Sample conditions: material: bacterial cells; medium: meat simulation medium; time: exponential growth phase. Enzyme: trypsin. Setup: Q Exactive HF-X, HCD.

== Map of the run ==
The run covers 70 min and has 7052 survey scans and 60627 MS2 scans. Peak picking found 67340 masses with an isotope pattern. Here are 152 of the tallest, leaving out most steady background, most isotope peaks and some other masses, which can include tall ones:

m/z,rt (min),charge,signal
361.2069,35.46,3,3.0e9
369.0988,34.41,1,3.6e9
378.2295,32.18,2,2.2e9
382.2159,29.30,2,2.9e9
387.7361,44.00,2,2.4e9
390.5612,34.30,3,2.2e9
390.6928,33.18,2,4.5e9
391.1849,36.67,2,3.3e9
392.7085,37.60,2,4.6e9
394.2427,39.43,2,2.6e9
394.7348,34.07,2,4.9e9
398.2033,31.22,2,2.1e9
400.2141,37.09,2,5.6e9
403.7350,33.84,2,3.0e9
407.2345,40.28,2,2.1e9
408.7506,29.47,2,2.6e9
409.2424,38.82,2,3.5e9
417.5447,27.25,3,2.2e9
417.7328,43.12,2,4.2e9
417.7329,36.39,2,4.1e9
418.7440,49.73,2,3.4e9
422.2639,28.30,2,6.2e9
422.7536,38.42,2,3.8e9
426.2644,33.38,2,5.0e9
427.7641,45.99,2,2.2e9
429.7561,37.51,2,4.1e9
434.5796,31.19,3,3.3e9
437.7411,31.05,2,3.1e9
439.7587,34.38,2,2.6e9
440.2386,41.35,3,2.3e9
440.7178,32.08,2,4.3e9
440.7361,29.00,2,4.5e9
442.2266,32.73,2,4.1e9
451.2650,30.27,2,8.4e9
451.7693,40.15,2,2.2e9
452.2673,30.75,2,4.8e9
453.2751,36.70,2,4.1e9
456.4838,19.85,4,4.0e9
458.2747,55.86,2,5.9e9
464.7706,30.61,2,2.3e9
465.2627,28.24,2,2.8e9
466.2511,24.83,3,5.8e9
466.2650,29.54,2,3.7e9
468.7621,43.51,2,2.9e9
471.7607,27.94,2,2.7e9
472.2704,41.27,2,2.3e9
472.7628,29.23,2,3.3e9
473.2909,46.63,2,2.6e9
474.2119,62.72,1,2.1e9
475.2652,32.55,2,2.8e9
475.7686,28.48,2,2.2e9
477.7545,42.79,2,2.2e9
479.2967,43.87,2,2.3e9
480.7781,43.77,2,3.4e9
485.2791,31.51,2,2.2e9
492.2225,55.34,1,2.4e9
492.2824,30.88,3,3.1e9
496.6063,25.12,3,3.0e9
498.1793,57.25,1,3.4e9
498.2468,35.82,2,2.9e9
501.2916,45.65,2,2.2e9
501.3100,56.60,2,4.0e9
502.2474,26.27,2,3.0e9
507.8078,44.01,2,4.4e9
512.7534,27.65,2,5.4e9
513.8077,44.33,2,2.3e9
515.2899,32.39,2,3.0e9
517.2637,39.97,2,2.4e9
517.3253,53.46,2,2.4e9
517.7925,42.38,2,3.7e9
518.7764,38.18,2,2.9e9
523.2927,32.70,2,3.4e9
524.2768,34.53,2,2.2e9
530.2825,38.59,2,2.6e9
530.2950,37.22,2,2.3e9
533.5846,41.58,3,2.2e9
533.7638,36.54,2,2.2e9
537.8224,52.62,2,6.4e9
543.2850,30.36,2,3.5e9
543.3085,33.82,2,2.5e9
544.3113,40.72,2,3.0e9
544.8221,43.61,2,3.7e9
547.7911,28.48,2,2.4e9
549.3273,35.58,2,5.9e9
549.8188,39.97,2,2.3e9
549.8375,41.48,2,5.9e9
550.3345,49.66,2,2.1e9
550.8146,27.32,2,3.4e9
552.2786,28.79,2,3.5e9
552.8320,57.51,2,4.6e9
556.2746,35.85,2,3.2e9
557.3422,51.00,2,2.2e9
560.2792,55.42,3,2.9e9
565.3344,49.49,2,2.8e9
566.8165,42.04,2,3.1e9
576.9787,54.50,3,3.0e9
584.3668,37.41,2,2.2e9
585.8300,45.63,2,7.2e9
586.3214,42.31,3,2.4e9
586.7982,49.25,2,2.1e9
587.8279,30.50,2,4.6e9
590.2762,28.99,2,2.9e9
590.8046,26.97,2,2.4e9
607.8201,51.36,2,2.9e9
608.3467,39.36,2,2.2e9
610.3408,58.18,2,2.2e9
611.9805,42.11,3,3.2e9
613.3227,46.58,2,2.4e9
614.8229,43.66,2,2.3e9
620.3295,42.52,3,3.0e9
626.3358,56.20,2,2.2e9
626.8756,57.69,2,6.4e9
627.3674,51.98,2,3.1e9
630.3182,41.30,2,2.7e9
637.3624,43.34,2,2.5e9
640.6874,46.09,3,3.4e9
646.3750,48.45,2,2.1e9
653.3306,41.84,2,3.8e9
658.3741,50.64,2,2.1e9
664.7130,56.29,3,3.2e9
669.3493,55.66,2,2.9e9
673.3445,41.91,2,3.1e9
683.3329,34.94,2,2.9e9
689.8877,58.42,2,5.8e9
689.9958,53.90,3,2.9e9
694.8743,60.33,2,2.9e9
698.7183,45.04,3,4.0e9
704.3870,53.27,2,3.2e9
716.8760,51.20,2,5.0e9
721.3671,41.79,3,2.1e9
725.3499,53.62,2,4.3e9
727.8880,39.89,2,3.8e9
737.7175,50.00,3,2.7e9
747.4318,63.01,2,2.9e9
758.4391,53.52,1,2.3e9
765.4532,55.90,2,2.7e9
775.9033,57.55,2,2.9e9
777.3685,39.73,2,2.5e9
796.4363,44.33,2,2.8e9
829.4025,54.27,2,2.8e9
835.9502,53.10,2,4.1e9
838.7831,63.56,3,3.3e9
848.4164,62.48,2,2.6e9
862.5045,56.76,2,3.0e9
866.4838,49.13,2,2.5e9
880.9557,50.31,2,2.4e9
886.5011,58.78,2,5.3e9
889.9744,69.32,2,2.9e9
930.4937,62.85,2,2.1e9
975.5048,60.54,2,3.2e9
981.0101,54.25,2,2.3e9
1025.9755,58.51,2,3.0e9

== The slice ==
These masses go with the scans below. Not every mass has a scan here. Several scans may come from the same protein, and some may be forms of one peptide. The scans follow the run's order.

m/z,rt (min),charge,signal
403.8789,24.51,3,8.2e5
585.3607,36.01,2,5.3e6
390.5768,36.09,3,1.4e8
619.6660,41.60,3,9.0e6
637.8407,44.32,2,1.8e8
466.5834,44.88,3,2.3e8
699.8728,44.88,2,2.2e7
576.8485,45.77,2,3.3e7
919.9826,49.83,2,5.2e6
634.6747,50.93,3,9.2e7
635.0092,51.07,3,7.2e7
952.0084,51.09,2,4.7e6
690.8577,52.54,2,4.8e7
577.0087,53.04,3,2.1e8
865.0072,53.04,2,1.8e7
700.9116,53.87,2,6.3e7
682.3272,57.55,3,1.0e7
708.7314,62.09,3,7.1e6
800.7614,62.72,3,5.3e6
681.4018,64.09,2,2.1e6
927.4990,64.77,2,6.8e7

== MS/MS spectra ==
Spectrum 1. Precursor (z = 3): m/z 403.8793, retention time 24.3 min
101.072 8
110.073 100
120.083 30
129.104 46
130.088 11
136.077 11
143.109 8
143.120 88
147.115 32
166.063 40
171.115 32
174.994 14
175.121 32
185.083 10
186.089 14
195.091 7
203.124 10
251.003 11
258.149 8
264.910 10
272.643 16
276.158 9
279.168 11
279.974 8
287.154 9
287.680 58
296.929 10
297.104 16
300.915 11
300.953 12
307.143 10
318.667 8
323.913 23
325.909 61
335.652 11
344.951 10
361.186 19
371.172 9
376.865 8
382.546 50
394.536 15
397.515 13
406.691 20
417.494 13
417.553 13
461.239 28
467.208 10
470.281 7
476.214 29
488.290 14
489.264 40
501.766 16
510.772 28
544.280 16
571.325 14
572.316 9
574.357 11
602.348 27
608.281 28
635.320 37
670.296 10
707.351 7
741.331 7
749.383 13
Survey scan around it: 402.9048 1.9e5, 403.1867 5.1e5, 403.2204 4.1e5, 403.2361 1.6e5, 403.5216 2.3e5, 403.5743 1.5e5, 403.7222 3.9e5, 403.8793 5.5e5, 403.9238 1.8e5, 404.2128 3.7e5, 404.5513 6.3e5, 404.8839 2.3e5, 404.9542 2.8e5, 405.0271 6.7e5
Ranked matches:
- FRQGLM[Oxidation]GQEK: high
From: NADP-dependent oxidoreductase (KII88_08345, A0AB35G199)
Annotated peaks:
- precursor-CH4SO^3, 382.546
- y1-H2O, 129.104
- b4, 489.264
- y1, 147.115
- Imm-F, 120.083
- y5, 608.281
- y4, 461.239
- b5, 602.348
- y6^2, 361.186
- y5-CH4SO, 544.280
- b6, 749.383
- y1-NH3, 130.088
- a5, 574.357
- b2-NH3, 287.154
- y2, 276.158
- y2-H2O, 258.149
- Imm-Q, 101.072

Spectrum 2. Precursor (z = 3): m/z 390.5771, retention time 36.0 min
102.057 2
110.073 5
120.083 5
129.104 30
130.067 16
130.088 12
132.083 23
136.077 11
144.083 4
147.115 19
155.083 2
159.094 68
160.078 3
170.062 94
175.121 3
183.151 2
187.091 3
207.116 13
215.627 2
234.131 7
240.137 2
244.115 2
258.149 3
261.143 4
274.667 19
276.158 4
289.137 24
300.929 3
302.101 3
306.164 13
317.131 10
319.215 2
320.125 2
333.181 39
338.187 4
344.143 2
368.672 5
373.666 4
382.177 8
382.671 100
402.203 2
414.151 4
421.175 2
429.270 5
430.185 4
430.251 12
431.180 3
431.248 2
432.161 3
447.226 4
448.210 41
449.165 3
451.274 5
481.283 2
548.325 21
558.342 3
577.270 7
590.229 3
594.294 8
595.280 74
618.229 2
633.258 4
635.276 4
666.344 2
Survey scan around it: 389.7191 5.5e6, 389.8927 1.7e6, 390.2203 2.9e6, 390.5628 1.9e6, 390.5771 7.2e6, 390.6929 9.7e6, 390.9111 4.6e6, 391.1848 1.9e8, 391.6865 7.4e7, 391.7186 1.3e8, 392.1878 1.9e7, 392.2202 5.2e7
Ranked matches:
- QALSVLKPTGR: low
From: NADP-dependent oxidoreductase (KII88_08345, A0AB35G199), if the peptide is right
Annotated peaks:
- y8^2, 429.270
- y5, 558.342
- y1, 175.121
- b5-H2O, 481.283
- y4^2, 215.627

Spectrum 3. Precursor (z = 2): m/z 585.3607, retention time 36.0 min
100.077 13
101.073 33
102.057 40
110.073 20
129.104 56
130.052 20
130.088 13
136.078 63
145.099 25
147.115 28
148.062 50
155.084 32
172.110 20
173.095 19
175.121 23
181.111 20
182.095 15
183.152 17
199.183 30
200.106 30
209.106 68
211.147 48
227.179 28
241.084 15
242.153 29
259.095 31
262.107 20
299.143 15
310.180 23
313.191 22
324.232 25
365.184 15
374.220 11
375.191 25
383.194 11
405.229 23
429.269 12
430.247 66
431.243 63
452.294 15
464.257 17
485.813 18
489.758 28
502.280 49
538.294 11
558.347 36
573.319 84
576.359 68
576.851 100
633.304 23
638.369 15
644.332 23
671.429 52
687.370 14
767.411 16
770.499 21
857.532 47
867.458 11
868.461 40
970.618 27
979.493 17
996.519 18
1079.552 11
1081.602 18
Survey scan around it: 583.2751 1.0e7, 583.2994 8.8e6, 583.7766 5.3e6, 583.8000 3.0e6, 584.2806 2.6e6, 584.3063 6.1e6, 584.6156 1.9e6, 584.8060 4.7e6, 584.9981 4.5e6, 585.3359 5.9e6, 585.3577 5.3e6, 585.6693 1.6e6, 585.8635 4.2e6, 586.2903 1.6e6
Ranked matches:
- QALSVLKPTGR: high
From: NADP-dependent oxidoreductase (KII88_08345, A0AB35G199)
Annotated peaks:
- precursor-NH3^2, 576.851
- precursor-H2O^2, 576.359
- y4, 430.247
- y6, 671.429
- y8, 857.532
- y5, 558.347
- a1, 101.073
- b2, 200.106
- y9, 970.618
- y1, 175.121
- b3, 313.191
- y7, 770.499
- a2, 172.110
- y9^2, 485.813
- b2-H2O, 182.095
- y8^2, 429.269
- b4-NH3, 383.194
Apparently also in the isolation window: ILVKPAEEGSGVAAGGAAR/3 at m/z 585.00, with b2 227.179, y4 374.220, y5 431.243, y6 502.280, y7 573.319, b11 1081.602

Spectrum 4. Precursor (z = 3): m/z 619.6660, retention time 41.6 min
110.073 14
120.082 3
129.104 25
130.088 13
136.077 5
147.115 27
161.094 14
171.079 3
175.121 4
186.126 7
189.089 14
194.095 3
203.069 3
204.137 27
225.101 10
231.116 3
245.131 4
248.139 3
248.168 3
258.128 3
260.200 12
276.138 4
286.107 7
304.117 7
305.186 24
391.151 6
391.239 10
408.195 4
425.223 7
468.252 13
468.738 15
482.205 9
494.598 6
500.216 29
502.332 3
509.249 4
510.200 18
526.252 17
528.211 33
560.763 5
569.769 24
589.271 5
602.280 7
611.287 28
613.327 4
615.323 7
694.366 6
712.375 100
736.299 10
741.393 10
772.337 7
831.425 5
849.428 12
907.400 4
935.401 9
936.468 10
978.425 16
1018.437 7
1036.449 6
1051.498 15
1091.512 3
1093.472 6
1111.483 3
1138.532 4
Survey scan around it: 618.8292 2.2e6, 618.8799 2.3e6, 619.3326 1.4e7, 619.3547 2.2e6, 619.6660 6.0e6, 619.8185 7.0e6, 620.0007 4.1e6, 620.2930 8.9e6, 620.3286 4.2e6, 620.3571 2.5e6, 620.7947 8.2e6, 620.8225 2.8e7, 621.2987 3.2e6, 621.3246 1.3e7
Ranked matches:
- QFVPENTVQHVDTITK picked at isotope +1: very low
From: ADP-ribosylglycohydrolase family protein (KII88_09445, A0AB35G1U8), if the peptide is right
Annotated peaks:
- y1, 147.115
- y1-H2O, 129.104
- Imm-H, 110.073
- y1-NH3, 130.088
- y13^2, 741.393
- b2, 276.138
- precursor-H2O^3, 613.327
- a2, 248.139
- b2-H2O, 258.128
- Imm-F, 120.082

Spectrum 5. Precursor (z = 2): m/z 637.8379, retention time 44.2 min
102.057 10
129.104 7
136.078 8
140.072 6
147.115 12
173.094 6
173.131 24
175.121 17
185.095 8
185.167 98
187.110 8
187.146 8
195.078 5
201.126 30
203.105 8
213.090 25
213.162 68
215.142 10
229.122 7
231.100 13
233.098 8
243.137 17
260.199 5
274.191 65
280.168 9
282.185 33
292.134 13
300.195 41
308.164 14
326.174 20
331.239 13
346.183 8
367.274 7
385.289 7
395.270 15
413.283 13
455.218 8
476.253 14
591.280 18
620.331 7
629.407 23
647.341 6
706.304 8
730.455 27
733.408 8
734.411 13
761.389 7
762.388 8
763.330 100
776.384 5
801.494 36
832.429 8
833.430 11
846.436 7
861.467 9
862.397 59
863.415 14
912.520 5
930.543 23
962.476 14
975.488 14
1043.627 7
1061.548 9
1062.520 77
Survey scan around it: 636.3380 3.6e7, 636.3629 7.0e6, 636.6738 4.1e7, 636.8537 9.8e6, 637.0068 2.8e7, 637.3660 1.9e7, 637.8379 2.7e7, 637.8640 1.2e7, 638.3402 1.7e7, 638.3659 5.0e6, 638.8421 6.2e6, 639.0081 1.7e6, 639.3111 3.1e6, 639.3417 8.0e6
Ranked matches:
- LVSLVGDDSDVR: fairly high
From: NADP-dependent oxidoreductase (KII88_08345, A0AB35G199)
Annotated peaks:
- y7, 763.330
- a2, 185.167
- y10, 1062.520
- b2, 213.162
- y2, 274.191
- y8, 862.397
- b3, 300.195
- b3-H2O, 282.185
- internal SL, 201.126
- internal SL-CO, 173.131
- y5, 591.280
- y1, 175.121
- b4-H2O, 395.270
- y9, 975.488
- y4, 476.253
- b4, 413.283
- y6, 706.304
- internal VS, 187.110
- a4, 385.289
Apparently also in the isolation window: ETLEATGAAVALK/2 at m/z 637.36, with y1 147.115, b2 231.100, y2 260.199, y3 331.239, y7 629.407, y8 730.455, y9 801.494, y10 930.543, y11 1043.627

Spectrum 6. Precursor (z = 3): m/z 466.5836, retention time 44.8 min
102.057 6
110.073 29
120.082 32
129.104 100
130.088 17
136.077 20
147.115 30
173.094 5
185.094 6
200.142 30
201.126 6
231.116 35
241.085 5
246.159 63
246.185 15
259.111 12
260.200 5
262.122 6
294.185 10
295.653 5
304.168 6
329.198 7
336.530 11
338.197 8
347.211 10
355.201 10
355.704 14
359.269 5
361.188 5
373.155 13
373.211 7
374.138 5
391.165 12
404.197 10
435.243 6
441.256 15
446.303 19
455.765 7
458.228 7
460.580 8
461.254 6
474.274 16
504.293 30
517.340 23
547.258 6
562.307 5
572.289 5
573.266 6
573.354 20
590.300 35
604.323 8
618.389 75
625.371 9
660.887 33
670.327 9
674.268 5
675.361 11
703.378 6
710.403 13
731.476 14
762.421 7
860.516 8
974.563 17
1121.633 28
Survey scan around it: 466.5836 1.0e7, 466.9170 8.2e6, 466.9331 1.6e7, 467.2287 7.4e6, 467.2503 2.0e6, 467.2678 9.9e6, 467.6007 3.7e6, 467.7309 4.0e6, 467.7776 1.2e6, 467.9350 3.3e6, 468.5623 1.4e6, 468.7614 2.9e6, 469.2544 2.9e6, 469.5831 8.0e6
Ranked matches:
- QFDPSLHVIDAR: high
From: NADP-dependent oxidoreductase (KII88_08345, A0AB35G199)
Annotated peaks:
- y2, 246.159
- Imm-F, 120.082
- y9^2, 504.293
- Imm-H, 110.073
- y4, 474.274
- y6^2, 355.704
- y6, 710.403
- b3-H2O, 373.155
- b3, 391.165
- b2-NH3, 259.111
- y9^3, 336.530
- b7-H2O^2, 404.197
- b6-H2O, 670.327
- precursor-H2O^3, 460.580
- y8^2, 455.765
- internal PSLH, 435.243
- y3, 361.188
- b3-NH3, 374.138

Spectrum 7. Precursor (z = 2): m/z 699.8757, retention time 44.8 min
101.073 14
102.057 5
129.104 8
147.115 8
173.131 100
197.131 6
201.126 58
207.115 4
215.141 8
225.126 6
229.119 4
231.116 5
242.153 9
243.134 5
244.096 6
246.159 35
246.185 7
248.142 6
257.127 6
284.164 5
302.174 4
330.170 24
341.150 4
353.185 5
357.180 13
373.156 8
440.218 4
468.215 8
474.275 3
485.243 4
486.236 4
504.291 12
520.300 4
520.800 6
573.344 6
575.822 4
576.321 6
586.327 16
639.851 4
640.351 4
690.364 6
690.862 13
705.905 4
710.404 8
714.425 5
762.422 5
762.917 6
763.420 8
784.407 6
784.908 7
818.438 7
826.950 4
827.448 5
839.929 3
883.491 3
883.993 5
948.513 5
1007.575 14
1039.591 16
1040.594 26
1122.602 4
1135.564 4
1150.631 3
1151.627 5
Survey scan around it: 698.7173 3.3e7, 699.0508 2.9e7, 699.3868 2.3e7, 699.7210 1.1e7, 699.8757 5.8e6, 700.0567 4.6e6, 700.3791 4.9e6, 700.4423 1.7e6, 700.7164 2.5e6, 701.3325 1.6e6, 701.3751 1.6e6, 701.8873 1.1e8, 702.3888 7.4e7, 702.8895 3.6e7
Ranked matches:
- QFDPSLHVIDAR picked at isotope +1: high
From: NADP-dependent oxidoreductase (KII88_08345, A0AB35G199)
Annotated peaks:
- y2, 246.159
- a1, 101.073
- y9, 1007.575
- precursor-NH3^2, 690.862
- y9^2, 504.291
- y6, 710.404
- b3-H2O, 373.156
- precursor-H2O^2, 690.364
- a2, 248.142
- y5, 573.344
- y10, 1122.602
- b10-NH3, 1135.564
- y4, 474.275

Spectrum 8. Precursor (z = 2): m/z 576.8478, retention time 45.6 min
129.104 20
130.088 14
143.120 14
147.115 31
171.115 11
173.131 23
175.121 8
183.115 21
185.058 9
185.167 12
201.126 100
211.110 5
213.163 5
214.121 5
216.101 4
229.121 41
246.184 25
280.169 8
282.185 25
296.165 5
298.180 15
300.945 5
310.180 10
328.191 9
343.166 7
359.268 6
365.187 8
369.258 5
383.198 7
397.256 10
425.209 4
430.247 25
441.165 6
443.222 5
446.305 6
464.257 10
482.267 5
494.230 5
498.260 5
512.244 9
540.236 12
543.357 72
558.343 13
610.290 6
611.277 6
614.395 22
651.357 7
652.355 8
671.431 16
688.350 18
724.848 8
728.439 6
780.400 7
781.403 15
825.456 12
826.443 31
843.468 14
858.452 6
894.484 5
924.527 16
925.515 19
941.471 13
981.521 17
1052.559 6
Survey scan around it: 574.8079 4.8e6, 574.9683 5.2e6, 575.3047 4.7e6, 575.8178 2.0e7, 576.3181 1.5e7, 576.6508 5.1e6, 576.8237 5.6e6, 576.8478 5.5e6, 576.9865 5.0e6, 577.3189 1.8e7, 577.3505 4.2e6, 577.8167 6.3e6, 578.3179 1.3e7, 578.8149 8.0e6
Relative to scan 3, this peptide measures about 17.03 Da lighter. Recurring here: scan 3's y1, y4, y5 and y6. Shifted by that mass: scan 3's b3 to 296.165.
Ranked matches:
- [Gln->pyro-Glu]-QALSVLKPTGR: fairly high
From: NADP-dependent oxidoreductase (KII88_08345, A0AB35G199)
Annotated peaks:
- y4, 430.247
- y6, 671.431
- y5, 558.343
- b5-H2O, 464.257
- b4-H2O, 365.187
- y1, 175.121
- b4, 383.198
- b3, 296.165
- b5, 482.267

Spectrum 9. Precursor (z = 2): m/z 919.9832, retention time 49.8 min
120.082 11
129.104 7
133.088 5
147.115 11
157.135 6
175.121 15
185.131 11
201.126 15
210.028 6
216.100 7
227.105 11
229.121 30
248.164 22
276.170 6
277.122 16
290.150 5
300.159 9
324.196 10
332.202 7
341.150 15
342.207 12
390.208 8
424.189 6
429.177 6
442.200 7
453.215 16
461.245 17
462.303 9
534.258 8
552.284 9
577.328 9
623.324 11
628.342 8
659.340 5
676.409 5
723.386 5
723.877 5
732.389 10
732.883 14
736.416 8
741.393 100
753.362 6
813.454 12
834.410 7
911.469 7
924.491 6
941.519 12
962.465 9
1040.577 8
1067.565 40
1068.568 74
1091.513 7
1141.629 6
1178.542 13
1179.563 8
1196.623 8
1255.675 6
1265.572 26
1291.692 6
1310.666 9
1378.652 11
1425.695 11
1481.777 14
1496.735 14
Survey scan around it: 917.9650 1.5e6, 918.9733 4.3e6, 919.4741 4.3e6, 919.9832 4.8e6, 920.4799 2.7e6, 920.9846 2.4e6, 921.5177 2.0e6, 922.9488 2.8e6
Ranked matches:
- [Gln->pyro-Glu]-QFVPENTVQHVDTITK: high
From: ADP-ribosylglycohydrolase family protein (KII88_09445, A0AB35G1U8)
Annotated peaks:
- y13^2, 741.393
- y2, 248.164
- b3-NH3, 341.150
- y13-NH3^2, 732.883
- y13, 1481.777
- y7, 813.454
- y8, 941.519
- Imm-F, 120.082
- y1, 147.115
- y13-H2O^2, 732.389
- y5, 577.328
- y4, 462.303
- y9, 1040.577
- y11^2, 628.342
- internal PENT, 442.200
- precursor-NH3^2, 911.469
- y1-H2O, 129.104
- y10, 1141.629
- y11, 1255.675
- y8-NH3, 924.491
Apparently also in the isolation window: EVIADNQPAYLAVYDR/2 at m/z 918.97, with y1 175.121, b2 229.121, y2 290.150, b3 342.207, y3 453.215, y4 552.284, y5 623.324, y9 1067.565

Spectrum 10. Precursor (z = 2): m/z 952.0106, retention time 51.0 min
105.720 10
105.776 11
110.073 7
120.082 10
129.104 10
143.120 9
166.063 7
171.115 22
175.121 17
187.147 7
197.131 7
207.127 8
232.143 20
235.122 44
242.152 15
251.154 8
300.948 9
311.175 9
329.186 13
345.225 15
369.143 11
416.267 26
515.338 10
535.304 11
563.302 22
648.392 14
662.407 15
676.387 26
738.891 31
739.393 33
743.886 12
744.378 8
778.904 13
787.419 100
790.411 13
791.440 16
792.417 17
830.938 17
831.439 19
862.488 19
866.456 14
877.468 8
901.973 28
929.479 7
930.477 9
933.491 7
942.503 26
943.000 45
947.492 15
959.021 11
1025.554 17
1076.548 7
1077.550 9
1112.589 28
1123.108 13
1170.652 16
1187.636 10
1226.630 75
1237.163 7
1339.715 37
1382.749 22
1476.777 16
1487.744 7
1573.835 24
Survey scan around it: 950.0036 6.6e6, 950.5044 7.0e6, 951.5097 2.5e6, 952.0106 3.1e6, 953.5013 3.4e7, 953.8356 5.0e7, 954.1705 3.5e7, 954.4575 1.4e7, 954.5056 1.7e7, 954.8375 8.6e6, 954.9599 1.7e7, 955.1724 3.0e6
Ranked matches:
- VAASPHLNSYAEFVALGR picked at isotope +1: high
From: NADP-dependent oxidoreductase (KII88_08345, A0AB35G199)
Annotated peaks:
- y14^2, 787.419
- y11, 1226.630
- precursor-NH3^2, 943.000
- internal PH, 235.122
- y12, 1339.715
- y13^2 iso1, 739.393
- y13^2, 738.891
- y10, 1112.589
- y17^2, 901.973
- b7, 676.387
- y4, 416.267
- precursor-H2O^2, 942.503
- y14, 1573.835
- b2, 171.115
- b6, 563.302
- y2, 232.143
- y15^2 iso1, 831.439
- y8, 862.488
- y9, 1025.554
- y15^2, 830.938
- y1, 175.121
- y13, 1476.777
- b3, 242.152
- y3, 345.225
- y6, 662.407
- a7, 648.392
- y16^2, 866.456
- y14-NH3^2, 778.904
- b4, 329.186
- b14^2, 743.886
- a6, 535.304
- y5, 515.338
- Imm-F, 120.082
- a2, 143.120
- b4-H2O, 311.175
- b9, 877.468
- internal PH-CO, 207.127
- internal HL, 251.154
- Imm-H, 110.073

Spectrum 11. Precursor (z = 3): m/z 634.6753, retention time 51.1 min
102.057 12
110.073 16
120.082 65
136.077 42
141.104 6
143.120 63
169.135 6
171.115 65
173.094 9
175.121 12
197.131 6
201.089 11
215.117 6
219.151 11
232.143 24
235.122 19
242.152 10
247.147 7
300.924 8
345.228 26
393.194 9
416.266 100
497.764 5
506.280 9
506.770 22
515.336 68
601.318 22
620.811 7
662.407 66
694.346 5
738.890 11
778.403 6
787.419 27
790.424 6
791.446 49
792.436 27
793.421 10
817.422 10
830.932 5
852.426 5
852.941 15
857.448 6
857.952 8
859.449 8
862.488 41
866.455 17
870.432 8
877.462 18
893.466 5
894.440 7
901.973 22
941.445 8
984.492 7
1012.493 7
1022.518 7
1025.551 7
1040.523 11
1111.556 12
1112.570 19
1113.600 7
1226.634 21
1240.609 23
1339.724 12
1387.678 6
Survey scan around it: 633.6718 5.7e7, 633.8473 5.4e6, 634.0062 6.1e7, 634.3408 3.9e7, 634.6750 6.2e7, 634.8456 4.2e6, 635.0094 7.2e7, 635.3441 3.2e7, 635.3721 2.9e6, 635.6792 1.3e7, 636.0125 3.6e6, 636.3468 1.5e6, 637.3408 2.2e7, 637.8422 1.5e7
Ranked matches:
- VAASPHLNSYAEFVALGR: high
From: NADP-dependent oxidoreductase (KII88_08345, A0AB35G199)
Annotated peaks:
- y4, 416.266
- y5, 515.336
- y6, 662.407
- b2, 171.115
- Imm-F, 120.082
- a2, 143.120
- y7, 791.446
- Imm-Y, 136.077
- y8, 862.488
- y14^2, 787.419
- y3, 345.228
- y2, 232.143
- b12, 1240.609
- y17^2, 901.973
- y11, 1226.634
- internal PH, 235.122
- b9, 877.462
- y16^2, 866.455
- Imm-H, 110.073
- y1, 175.121
- b11, 1111.556
- y12, 1339.724
- Imm-E, 102.057
- internal AE, 201.089
- y13^2, 738.890
- b10, 1040.523
- internal FV-CO, 219.151
- b3, 242.152
- internal ASPH, 393.194
- internal AE-CO, 173.094
- y16-H2O^2 iso1, 857.952
- b9-H2O, 859.449
- b10-H2O, 1022.518
- y9, 1025.551
- b12^2, 620.811
- internal FV, 247.147
- y2-NH3, 215.117
- b13, 1387.678
- y16-H2O^2, 857.448
- b8, 790.424
- y17-NH3^2, 893.466
- b13^2, 694.346
- y15^2, 830.932

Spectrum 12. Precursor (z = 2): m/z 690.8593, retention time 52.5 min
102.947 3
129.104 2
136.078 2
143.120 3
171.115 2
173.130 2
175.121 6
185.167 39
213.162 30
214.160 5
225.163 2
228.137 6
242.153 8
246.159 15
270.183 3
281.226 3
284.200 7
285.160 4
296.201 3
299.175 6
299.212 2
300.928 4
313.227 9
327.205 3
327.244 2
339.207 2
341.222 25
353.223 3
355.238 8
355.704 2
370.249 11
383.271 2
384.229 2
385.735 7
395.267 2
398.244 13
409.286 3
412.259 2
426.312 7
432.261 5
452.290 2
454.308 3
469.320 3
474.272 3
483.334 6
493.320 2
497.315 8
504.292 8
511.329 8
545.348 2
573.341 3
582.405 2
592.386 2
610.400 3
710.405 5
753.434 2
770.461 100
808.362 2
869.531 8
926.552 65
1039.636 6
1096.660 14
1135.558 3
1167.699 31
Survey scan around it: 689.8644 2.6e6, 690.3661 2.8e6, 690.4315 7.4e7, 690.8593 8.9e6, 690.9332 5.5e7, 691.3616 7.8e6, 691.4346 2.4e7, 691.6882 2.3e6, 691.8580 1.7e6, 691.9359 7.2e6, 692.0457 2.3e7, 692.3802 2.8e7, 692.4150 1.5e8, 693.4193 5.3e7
Relative to scan 6, this peptide measures about 17.02 Da lighter. Shared peaks include scan 6's y2, y4, y6, y6^2 and y9^2.
Ranked matches:
- [Gln->pyro-Glu]-QFDPSLHVIDAR: fairly high
From: NADP-dependent oxidoreductase (KII88_08345, A0AB35G199)
Annotated peaks:
- y2, 246.159
- y9^2, 504.292
- y1, 175.121
- y6, 710.405
- b10, 1135.558
- y4, 474.272
- y5, 573.341
- b7, 808.362
- y6^2, 355.704

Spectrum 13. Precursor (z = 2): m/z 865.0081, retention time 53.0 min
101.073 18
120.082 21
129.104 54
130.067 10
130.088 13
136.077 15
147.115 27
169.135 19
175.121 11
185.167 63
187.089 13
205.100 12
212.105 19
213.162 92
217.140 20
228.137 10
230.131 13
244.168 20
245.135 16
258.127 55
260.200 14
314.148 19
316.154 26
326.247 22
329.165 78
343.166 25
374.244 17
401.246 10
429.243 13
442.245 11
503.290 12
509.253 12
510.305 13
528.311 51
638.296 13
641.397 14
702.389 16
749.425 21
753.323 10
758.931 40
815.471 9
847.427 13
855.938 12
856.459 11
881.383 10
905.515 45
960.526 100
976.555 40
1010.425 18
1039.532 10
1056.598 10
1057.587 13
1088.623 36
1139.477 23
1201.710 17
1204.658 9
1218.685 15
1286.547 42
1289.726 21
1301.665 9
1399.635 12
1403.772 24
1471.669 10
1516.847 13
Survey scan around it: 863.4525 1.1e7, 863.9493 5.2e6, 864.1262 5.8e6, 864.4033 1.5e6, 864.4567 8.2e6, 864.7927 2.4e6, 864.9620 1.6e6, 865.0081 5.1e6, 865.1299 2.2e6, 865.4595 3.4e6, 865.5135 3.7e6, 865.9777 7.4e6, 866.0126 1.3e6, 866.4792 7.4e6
Ranked matches:
- VIISDIKPFNVENLK: high
From: NADP-dependent oxidoreductase (KII88_08345, A0AB35G199)
Annotated peaks:
- y8, 960.526
- b2, 213.162
- a2, 185.167
- y1-H2O, 129.104
- b5, 528.311
- y13^2, 758.931
- y9, 1088.623
- y1, 147.115
- internal ISD, 316.154
- internal NVE, 343.166
- y12, 1403.772
- b3, 326.247
- Imm-F, 120.082
- y3, 374.244
- y10, 1201.710
- y12^2, 702.389
- b6, 641.397
- y2, 260.200
- y13, 1516.847
- internal IISD, 429.243
- y1-NH3, 130.088
- y4, 503.290
- internal NL, 228.137
- y14^2, 815.471
Apparently also in the isolation window: AWAIFEEQDEGNYR/2 at m/z 864.40, with y1 175.121, b2 258.127, b3 329.165, y4 509.253, y5 638.296, y6 753.323, y7 881.383, y8 1010.425, y9 1139.477, y10 1286.547, y11 1399.635

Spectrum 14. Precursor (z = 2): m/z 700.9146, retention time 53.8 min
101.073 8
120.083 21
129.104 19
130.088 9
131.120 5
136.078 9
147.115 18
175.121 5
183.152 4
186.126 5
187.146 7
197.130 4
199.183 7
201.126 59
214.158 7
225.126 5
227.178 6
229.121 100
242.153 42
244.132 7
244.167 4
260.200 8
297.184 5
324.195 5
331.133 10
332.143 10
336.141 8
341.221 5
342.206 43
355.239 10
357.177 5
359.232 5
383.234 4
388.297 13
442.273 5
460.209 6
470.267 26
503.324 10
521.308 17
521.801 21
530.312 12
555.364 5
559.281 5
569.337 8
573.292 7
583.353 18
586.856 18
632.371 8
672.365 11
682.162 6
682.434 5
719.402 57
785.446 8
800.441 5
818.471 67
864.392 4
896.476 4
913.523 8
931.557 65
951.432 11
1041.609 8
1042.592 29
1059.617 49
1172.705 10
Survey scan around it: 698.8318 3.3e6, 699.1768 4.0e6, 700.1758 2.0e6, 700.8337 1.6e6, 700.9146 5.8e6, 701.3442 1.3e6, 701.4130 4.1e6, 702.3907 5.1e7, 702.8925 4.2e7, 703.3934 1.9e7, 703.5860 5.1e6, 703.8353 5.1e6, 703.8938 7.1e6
Ranked matches:
- DLIQLVSEDKIK: medium
- DLLQLVSEDKIK: very low
From: NADP-dependent oxidoreductase (KII88_08345, A0AB35G199)
Annotated peaks, assuming the first:
- b2, 229.121
- y7, 818.471
- y8, 931.557
- a2, 201.126
- y6, 719.402
- y9, 1059.617
- b3, 342.206
- internal IQ, 242.153
- y9-NH3, 1042.592
- b4, 470.267
- y9-NH3^2, 521.801
- y1-H2O, 129.104
- y10^2, 586.856
- y1, 147.115
- b5, 583.353
- y9-H2O^2, 521.308
- y3, 388.297
- y9^2, 530.312
- y4, 503.324
- y10, 1172.705
- internal LIQ, 355.239
- y1-NH3, 130.088
- Imm-Q, 101.073
- y9-H2O, 1041.609
- y2, 260.200
- y5, 632.371
- internal LI-CO, 199.183
- internal DK, 244.132
- internal IQ-CO, 214.158
- internal SEDK, 460.209
- internal LI, 227.178
- internal QLV, 341.221
- a4, 442.273
- b3-H2O, 324.195

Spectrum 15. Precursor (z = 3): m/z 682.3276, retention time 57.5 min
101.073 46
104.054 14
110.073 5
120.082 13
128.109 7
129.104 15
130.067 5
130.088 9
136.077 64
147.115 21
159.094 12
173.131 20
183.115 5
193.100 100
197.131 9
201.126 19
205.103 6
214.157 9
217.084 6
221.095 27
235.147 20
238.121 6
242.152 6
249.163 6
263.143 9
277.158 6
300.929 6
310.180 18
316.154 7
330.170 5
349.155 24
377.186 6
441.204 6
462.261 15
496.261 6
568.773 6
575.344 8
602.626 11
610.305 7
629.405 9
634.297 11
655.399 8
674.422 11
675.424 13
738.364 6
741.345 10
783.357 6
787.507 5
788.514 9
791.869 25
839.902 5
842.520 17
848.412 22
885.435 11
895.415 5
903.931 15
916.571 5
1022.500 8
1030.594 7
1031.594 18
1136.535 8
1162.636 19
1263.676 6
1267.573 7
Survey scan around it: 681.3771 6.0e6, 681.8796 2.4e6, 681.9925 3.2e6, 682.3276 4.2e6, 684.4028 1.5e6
Ranked matches:
- GYQLTDVMNHFQNWYK picked at isotope +1: high
From: ADP-ribosylglycohydrolase family protein (KII88_09445, A0AB35G1U8)
Annotated peaks:
- a2, 193.100
- Imm-Y, 136.077
- Imm-Q, 101.073
- b2, 221.095
- y12^2, 791.869
- b3, 349.155
- y13^2, 848.412
- y1, 147.115
- y2, 310.180
- y1-H2O, 129.104
- y14-NH3^2, 903.931
- Imm-M, 104.054
- Imm-F, 120.082
- Imm-W, 159.094
- y6, 885.435
- y9^2, 634.297
- y11^2, 741.345
- internal QL-CO, 214.157
- y1-NH3, 130.088
- y7, 1022.500
- y8, 1136.535
- internal TDV, 316.154
- y9, 1267.573
- y4, 610.305
- y3, 496.261
- y8^2, 568.773
- internal TD, 217.084
- y12-NH3^2, 783.357
- internal QL, 242.152
- y5, 738.364
- Imm-H, 110.073
- y13-NH3^2, 839.902
- internal LTD, 330.170

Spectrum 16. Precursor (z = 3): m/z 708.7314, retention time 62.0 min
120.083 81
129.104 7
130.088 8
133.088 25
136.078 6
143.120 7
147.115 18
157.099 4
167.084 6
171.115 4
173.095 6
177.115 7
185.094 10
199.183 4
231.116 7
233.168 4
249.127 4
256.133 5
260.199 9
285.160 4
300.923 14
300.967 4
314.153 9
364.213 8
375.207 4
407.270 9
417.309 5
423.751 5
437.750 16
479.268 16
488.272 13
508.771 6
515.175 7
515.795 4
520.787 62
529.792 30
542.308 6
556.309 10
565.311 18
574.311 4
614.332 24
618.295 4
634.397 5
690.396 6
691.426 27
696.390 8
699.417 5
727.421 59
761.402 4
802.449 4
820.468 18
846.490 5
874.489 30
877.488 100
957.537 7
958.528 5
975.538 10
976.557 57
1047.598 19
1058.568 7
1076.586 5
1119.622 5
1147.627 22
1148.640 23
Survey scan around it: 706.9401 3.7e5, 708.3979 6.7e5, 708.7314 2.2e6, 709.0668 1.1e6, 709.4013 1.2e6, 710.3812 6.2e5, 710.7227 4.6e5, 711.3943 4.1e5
Ranked matches:
- LRGASEIFTTAVGEGINFLK picked at isotope +1: high
From: NADP-dependent oxidoreductase (KII88_08345, A0AB35G199)
Annotated peaks:
- y8, 877.488
- Imm-F, 120.083
- b7, 727.421
- y9, 976.557
- b8, 874.489
- b10-H2O^2, 529.792
- y6, 691.426
- b6, 614.332
- y11, 1148.640
- b11, 1147.627
- y10, 1047.598
- y7, 820.468
- y1, 147.115
- b11-H2O^2, 565.311
- b8^2, 437.750
- b9-H2O^2, 479.268
- b9^2, 488.272
- b9, 975.538
- y2, 260.199
- y3, 407.270
- b7^2, 364.213
- y1-NH3, 130.088
- b9-H2O, 957.537
- y1-H2O, 129.104
- internal FT-H2O, 231.116
- internal AV-CO, 143.120
- b10-H2O, 1058.568
- internal TA, 173.095
- a8, 846.490
- b10, 1076.586
- a11, 1119.622
- y5, 634.397
- internal INF, 375.207
- internal FT, 249.127
- internal GIN, 285.160
- internal VG, 157.099
- internal AV, 171.115
- y7-H2O, 802.449
- b11^2, 574.311
- y10-NH3^2, 515.795

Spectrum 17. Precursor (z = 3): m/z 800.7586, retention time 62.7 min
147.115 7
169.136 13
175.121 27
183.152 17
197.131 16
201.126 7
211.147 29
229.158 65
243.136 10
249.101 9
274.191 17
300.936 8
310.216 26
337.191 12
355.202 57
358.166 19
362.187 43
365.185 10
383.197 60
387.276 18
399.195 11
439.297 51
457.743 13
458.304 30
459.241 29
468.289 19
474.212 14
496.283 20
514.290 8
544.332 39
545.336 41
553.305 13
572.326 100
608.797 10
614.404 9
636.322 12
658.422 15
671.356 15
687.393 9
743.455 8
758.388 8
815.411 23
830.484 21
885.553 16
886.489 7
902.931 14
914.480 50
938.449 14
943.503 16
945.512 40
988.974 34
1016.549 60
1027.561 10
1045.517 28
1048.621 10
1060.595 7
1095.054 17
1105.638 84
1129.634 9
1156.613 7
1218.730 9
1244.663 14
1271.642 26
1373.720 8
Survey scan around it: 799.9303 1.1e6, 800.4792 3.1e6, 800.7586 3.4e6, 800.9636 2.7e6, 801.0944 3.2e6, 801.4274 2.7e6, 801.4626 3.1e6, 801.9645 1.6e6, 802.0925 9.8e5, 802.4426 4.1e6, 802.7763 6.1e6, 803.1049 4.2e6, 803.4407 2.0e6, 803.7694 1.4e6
Ranked matches:
- NRDTLASGVLEDIADSENILVR: high
From: ADP-ribosylglycohydrolase family protein (KII88_09445, A0AB35G1U8)
Annotated peaks:
- y9, 1016.549
- b9, 914.480
- y8, 945.512
- y1, 175.121
- b12, 1271.642
- b8, 815.411
- y7, 830.484
- internal LED, 358.166
- y3, 387.276
- y2, 274.191
- b6, 671.356
- y11, 1244.663
- b9^2, 457.743
- b12^2, 636.322
- b10, 1027.561
- y5, 614.404
- y10, 1129.634
- y6, 743.455
- b7, 758.388
- b10^2, 514.290
- a9, 886.489
- b11, 1156.613

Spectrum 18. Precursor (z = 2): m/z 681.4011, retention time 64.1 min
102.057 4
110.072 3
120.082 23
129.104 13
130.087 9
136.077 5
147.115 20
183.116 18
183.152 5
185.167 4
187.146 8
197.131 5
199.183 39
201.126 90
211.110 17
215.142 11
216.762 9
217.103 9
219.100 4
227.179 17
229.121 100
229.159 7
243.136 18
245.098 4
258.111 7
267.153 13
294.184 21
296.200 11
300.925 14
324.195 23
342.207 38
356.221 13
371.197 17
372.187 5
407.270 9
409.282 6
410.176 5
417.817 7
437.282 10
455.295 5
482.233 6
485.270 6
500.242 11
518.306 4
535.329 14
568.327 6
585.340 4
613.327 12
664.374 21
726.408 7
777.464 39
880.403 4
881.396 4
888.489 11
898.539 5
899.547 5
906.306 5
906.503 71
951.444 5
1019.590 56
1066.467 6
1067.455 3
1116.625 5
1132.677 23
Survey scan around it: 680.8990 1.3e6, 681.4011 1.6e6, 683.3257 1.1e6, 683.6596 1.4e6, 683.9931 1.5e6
Ranked matches:
- EVIIELEQIFK picked at isotope +1: high
From: Winged helix-turn-helix transcriptional regulator (KII88_02705, A0AB35FXZ1)
Annotated peaks:
- b2, 229.121
- a2, 201.126
- y7, 906.503
- y8, 1019.590
- internal II-CO, 199.183
- y6, 777.464
- b3, 342.207
- y9, 1132.677
- Imm-F, 120.082
- b3-H2O, 324.195
- y5, 664.374
- y2, 294.184
- y1, 147.115
- internal IE, 243.136
- b2-H2O, 211.110
- internal LEQ, 371.197
- internal II, 227.179
- y4, 535.329
- y1-H2O, 129.104
- internal IIE, 356.221
- y7-H2O, 888.489
- internal IE-CO, 215.142
- internal ELEQ, 500.242
- b4-H2O, 437.282
- y1-NH3, 130.087
- y3, 407.270
- internal EQ, 258.111
- internal IELE, 485.270
- b4, 455.295
- a1, 102.057
- y4-NH3, 518.306

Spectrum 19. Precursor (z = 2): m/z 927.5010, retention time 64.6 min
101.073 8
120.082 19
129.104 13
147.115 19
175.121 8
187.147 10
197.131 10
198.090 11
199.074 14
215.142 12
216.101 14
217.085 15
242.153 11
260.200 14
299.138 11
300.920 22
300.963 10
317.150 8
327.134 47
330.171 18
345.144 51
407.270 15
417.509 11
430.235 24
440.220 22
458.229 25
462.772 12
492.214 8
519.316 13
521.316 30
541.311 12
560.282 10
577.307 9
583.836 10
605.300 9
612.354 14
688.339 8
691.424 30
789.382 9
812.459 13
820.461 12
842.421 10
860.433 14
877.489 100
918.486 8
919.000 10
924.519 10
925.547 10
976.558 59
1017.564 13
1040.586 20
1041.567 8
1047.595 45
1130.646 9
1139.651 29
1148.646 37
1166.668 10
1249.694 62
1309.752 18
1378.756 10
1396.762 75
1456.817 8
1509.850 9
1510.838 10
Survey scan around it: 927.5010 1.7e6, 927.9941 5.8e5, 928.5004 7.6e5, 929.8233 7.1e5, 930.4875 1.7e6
Ranked matches:
- GASEIFTTAVGEGINFLK: high
From: NADP-dependent oxidoreductase (KII88_08345, A0AB35G199)
Annotated peaks:
- y8, 877.489
- y13, 1396.762
- y12, 1249.694
- y9, 976.558
- b4, 345.144
- b4-H2O, 327.134
- y10, 1047.595
- y11, 1148.646
- y6, 691.424
- y4, 521.316
- b5, 458.229
- a5, 430.235
- b5-H2O, 440.220
- y1, 147.115
- Imm-F, 120.082
- internal SEI, 330.171
- y3, 407.270
- internal SE, 217.085
- y2, 260.200
- internal SE-H2O, 199.074
- b9-H2O, 860.433
- b3, 216.101
- y1-H2O, 129.104
- y7, 820.461
- b3-H2O, 198.090
- y13-H2O, 1378.756
- y14, 1509.850
- b6, 605.300
- a6, 577.307
- b8-H2O, 789.382
- a4, 317.150
- a2, 101.073
- precursor-H2O^2, 918.486
- b7-H2O, 688.339

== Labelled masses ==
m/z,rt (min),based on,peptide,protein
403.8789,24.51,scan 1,FRQGLM[Oxidation]GQEK,NADP-dependent oxidoreductase (A0AB35G199)
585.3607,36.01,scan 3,QALSVLKPTGR,NADP-dependent oxidoreductase (A0AB35G199)
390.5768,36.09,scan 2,QALSVLKPTGR (uncertain),"NADP-dependent oxidoreductase (A0AB35G199), if the peptide is right"
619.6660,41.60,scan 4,QFVPENTVQHVDTITK picked at isotope +1 (only a guess),"ADP-ribosylglycohydrolase family protein (A0AB35G1U8), if the peptide is right"
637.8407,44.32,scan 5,LVSLVGDDSDVR,NADP-dependent oxidoreductase (A0AB35G199)
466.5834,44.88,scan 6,QFDPSLHVIDAR,NADP-dependent oxidoreductase (A0AB35G199)
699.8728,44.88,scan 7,QFDPSLHVIDAR picked at isotope +1,NADP-dependent oxidoreductase (A0AB35G199)
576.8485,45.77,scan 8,[Gln->pyro-Glu]-QALSVLKPTGR,NADP-dependent oxidoreductase (A0AB35G199)
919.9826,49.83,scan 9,[Gln->pyro-Glu]-QFVPENTVQHVDTITK,ADP-ribosylglycohydrolase family protein (A0AB35G1U8)
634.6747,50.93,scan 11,VAASPHLNSYAEFVALGR,NADP-dependent oxidoreductase (A0AB35G199)
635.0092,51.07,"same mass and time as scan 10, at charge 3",VAASPHLNSYAEFVALGR picked at isotope +1,NADP-dependent oxidoreductase (A0AB35G199)
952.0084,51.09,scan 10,VAASPHLNSYAEFVALGR picked at isotope +1,NADP-dependent oxidoreductase (A0AB35G199)
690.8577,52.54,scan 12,[Gln->pyro-Glu]-QFDPSLHVIDAR,NADP-dependent oxidoreductase (A0AB35G199)
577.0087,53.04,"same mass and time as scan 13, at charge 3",VIISDIKPFNVENLK,NADP-dependent oxidoreductase (A0AB35G199)
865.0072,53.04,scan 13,VIISDIKPFNVENLK,NADP-dependent oxidoreductase (A0AB35G199)
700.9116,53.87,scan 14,DLIQLVSEDKIK (I or L uncertain),NADP-dependent oxidoreductase (A0AB35G199)
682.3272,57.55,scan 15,GYQLTDVMNHFQNWYK picked at isotope +1,ADP-ribosylglycohydrolase family protein (A0AB35G1U8)
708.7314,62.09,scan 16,LRGASEIFTTAVGEGINFLK picked at isotope +1,NADP-dependent oxidoreductase (A0AB35G199)
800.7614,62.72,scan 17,NRDTLASGVLEDIADSENILVR,ADP-ribosylglycohydrolase family protein (A0AB35G1U8)
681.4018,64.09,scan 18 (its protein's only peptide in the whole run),EVIIELEQIFK picked at isotope +1,Winged helix-turn-helix transcriptional regulator (A0AB35FXZ1) (rests on one peptide)
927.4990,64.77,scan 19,GASEIFTTAVGEGINFLK,NADP-dependent oxidoreductase (A0AB35G199)

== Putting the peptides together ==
- Scans 1, 3, 5, 6, 7, 8, 10, 11, 12, 13, 14, 16 and 19: 9 peptides of NADP-dependent oxidoreductase (KII88_08345, A0AB35G199). These scans cover residues 47-56, 86-103, 163-194, 220-242 and 257-283 of its 300 residues. Scan 2 may belong here too.
- Scans 9, 15 and 17: 3 peptides of ADP-ribosylglycohydrolase family protein (KII88_09445, A0AB35G1U8). These scans cover residues 62-77, 80-95 and 104-125 of its 312 residues. Scan 4 may belong here too.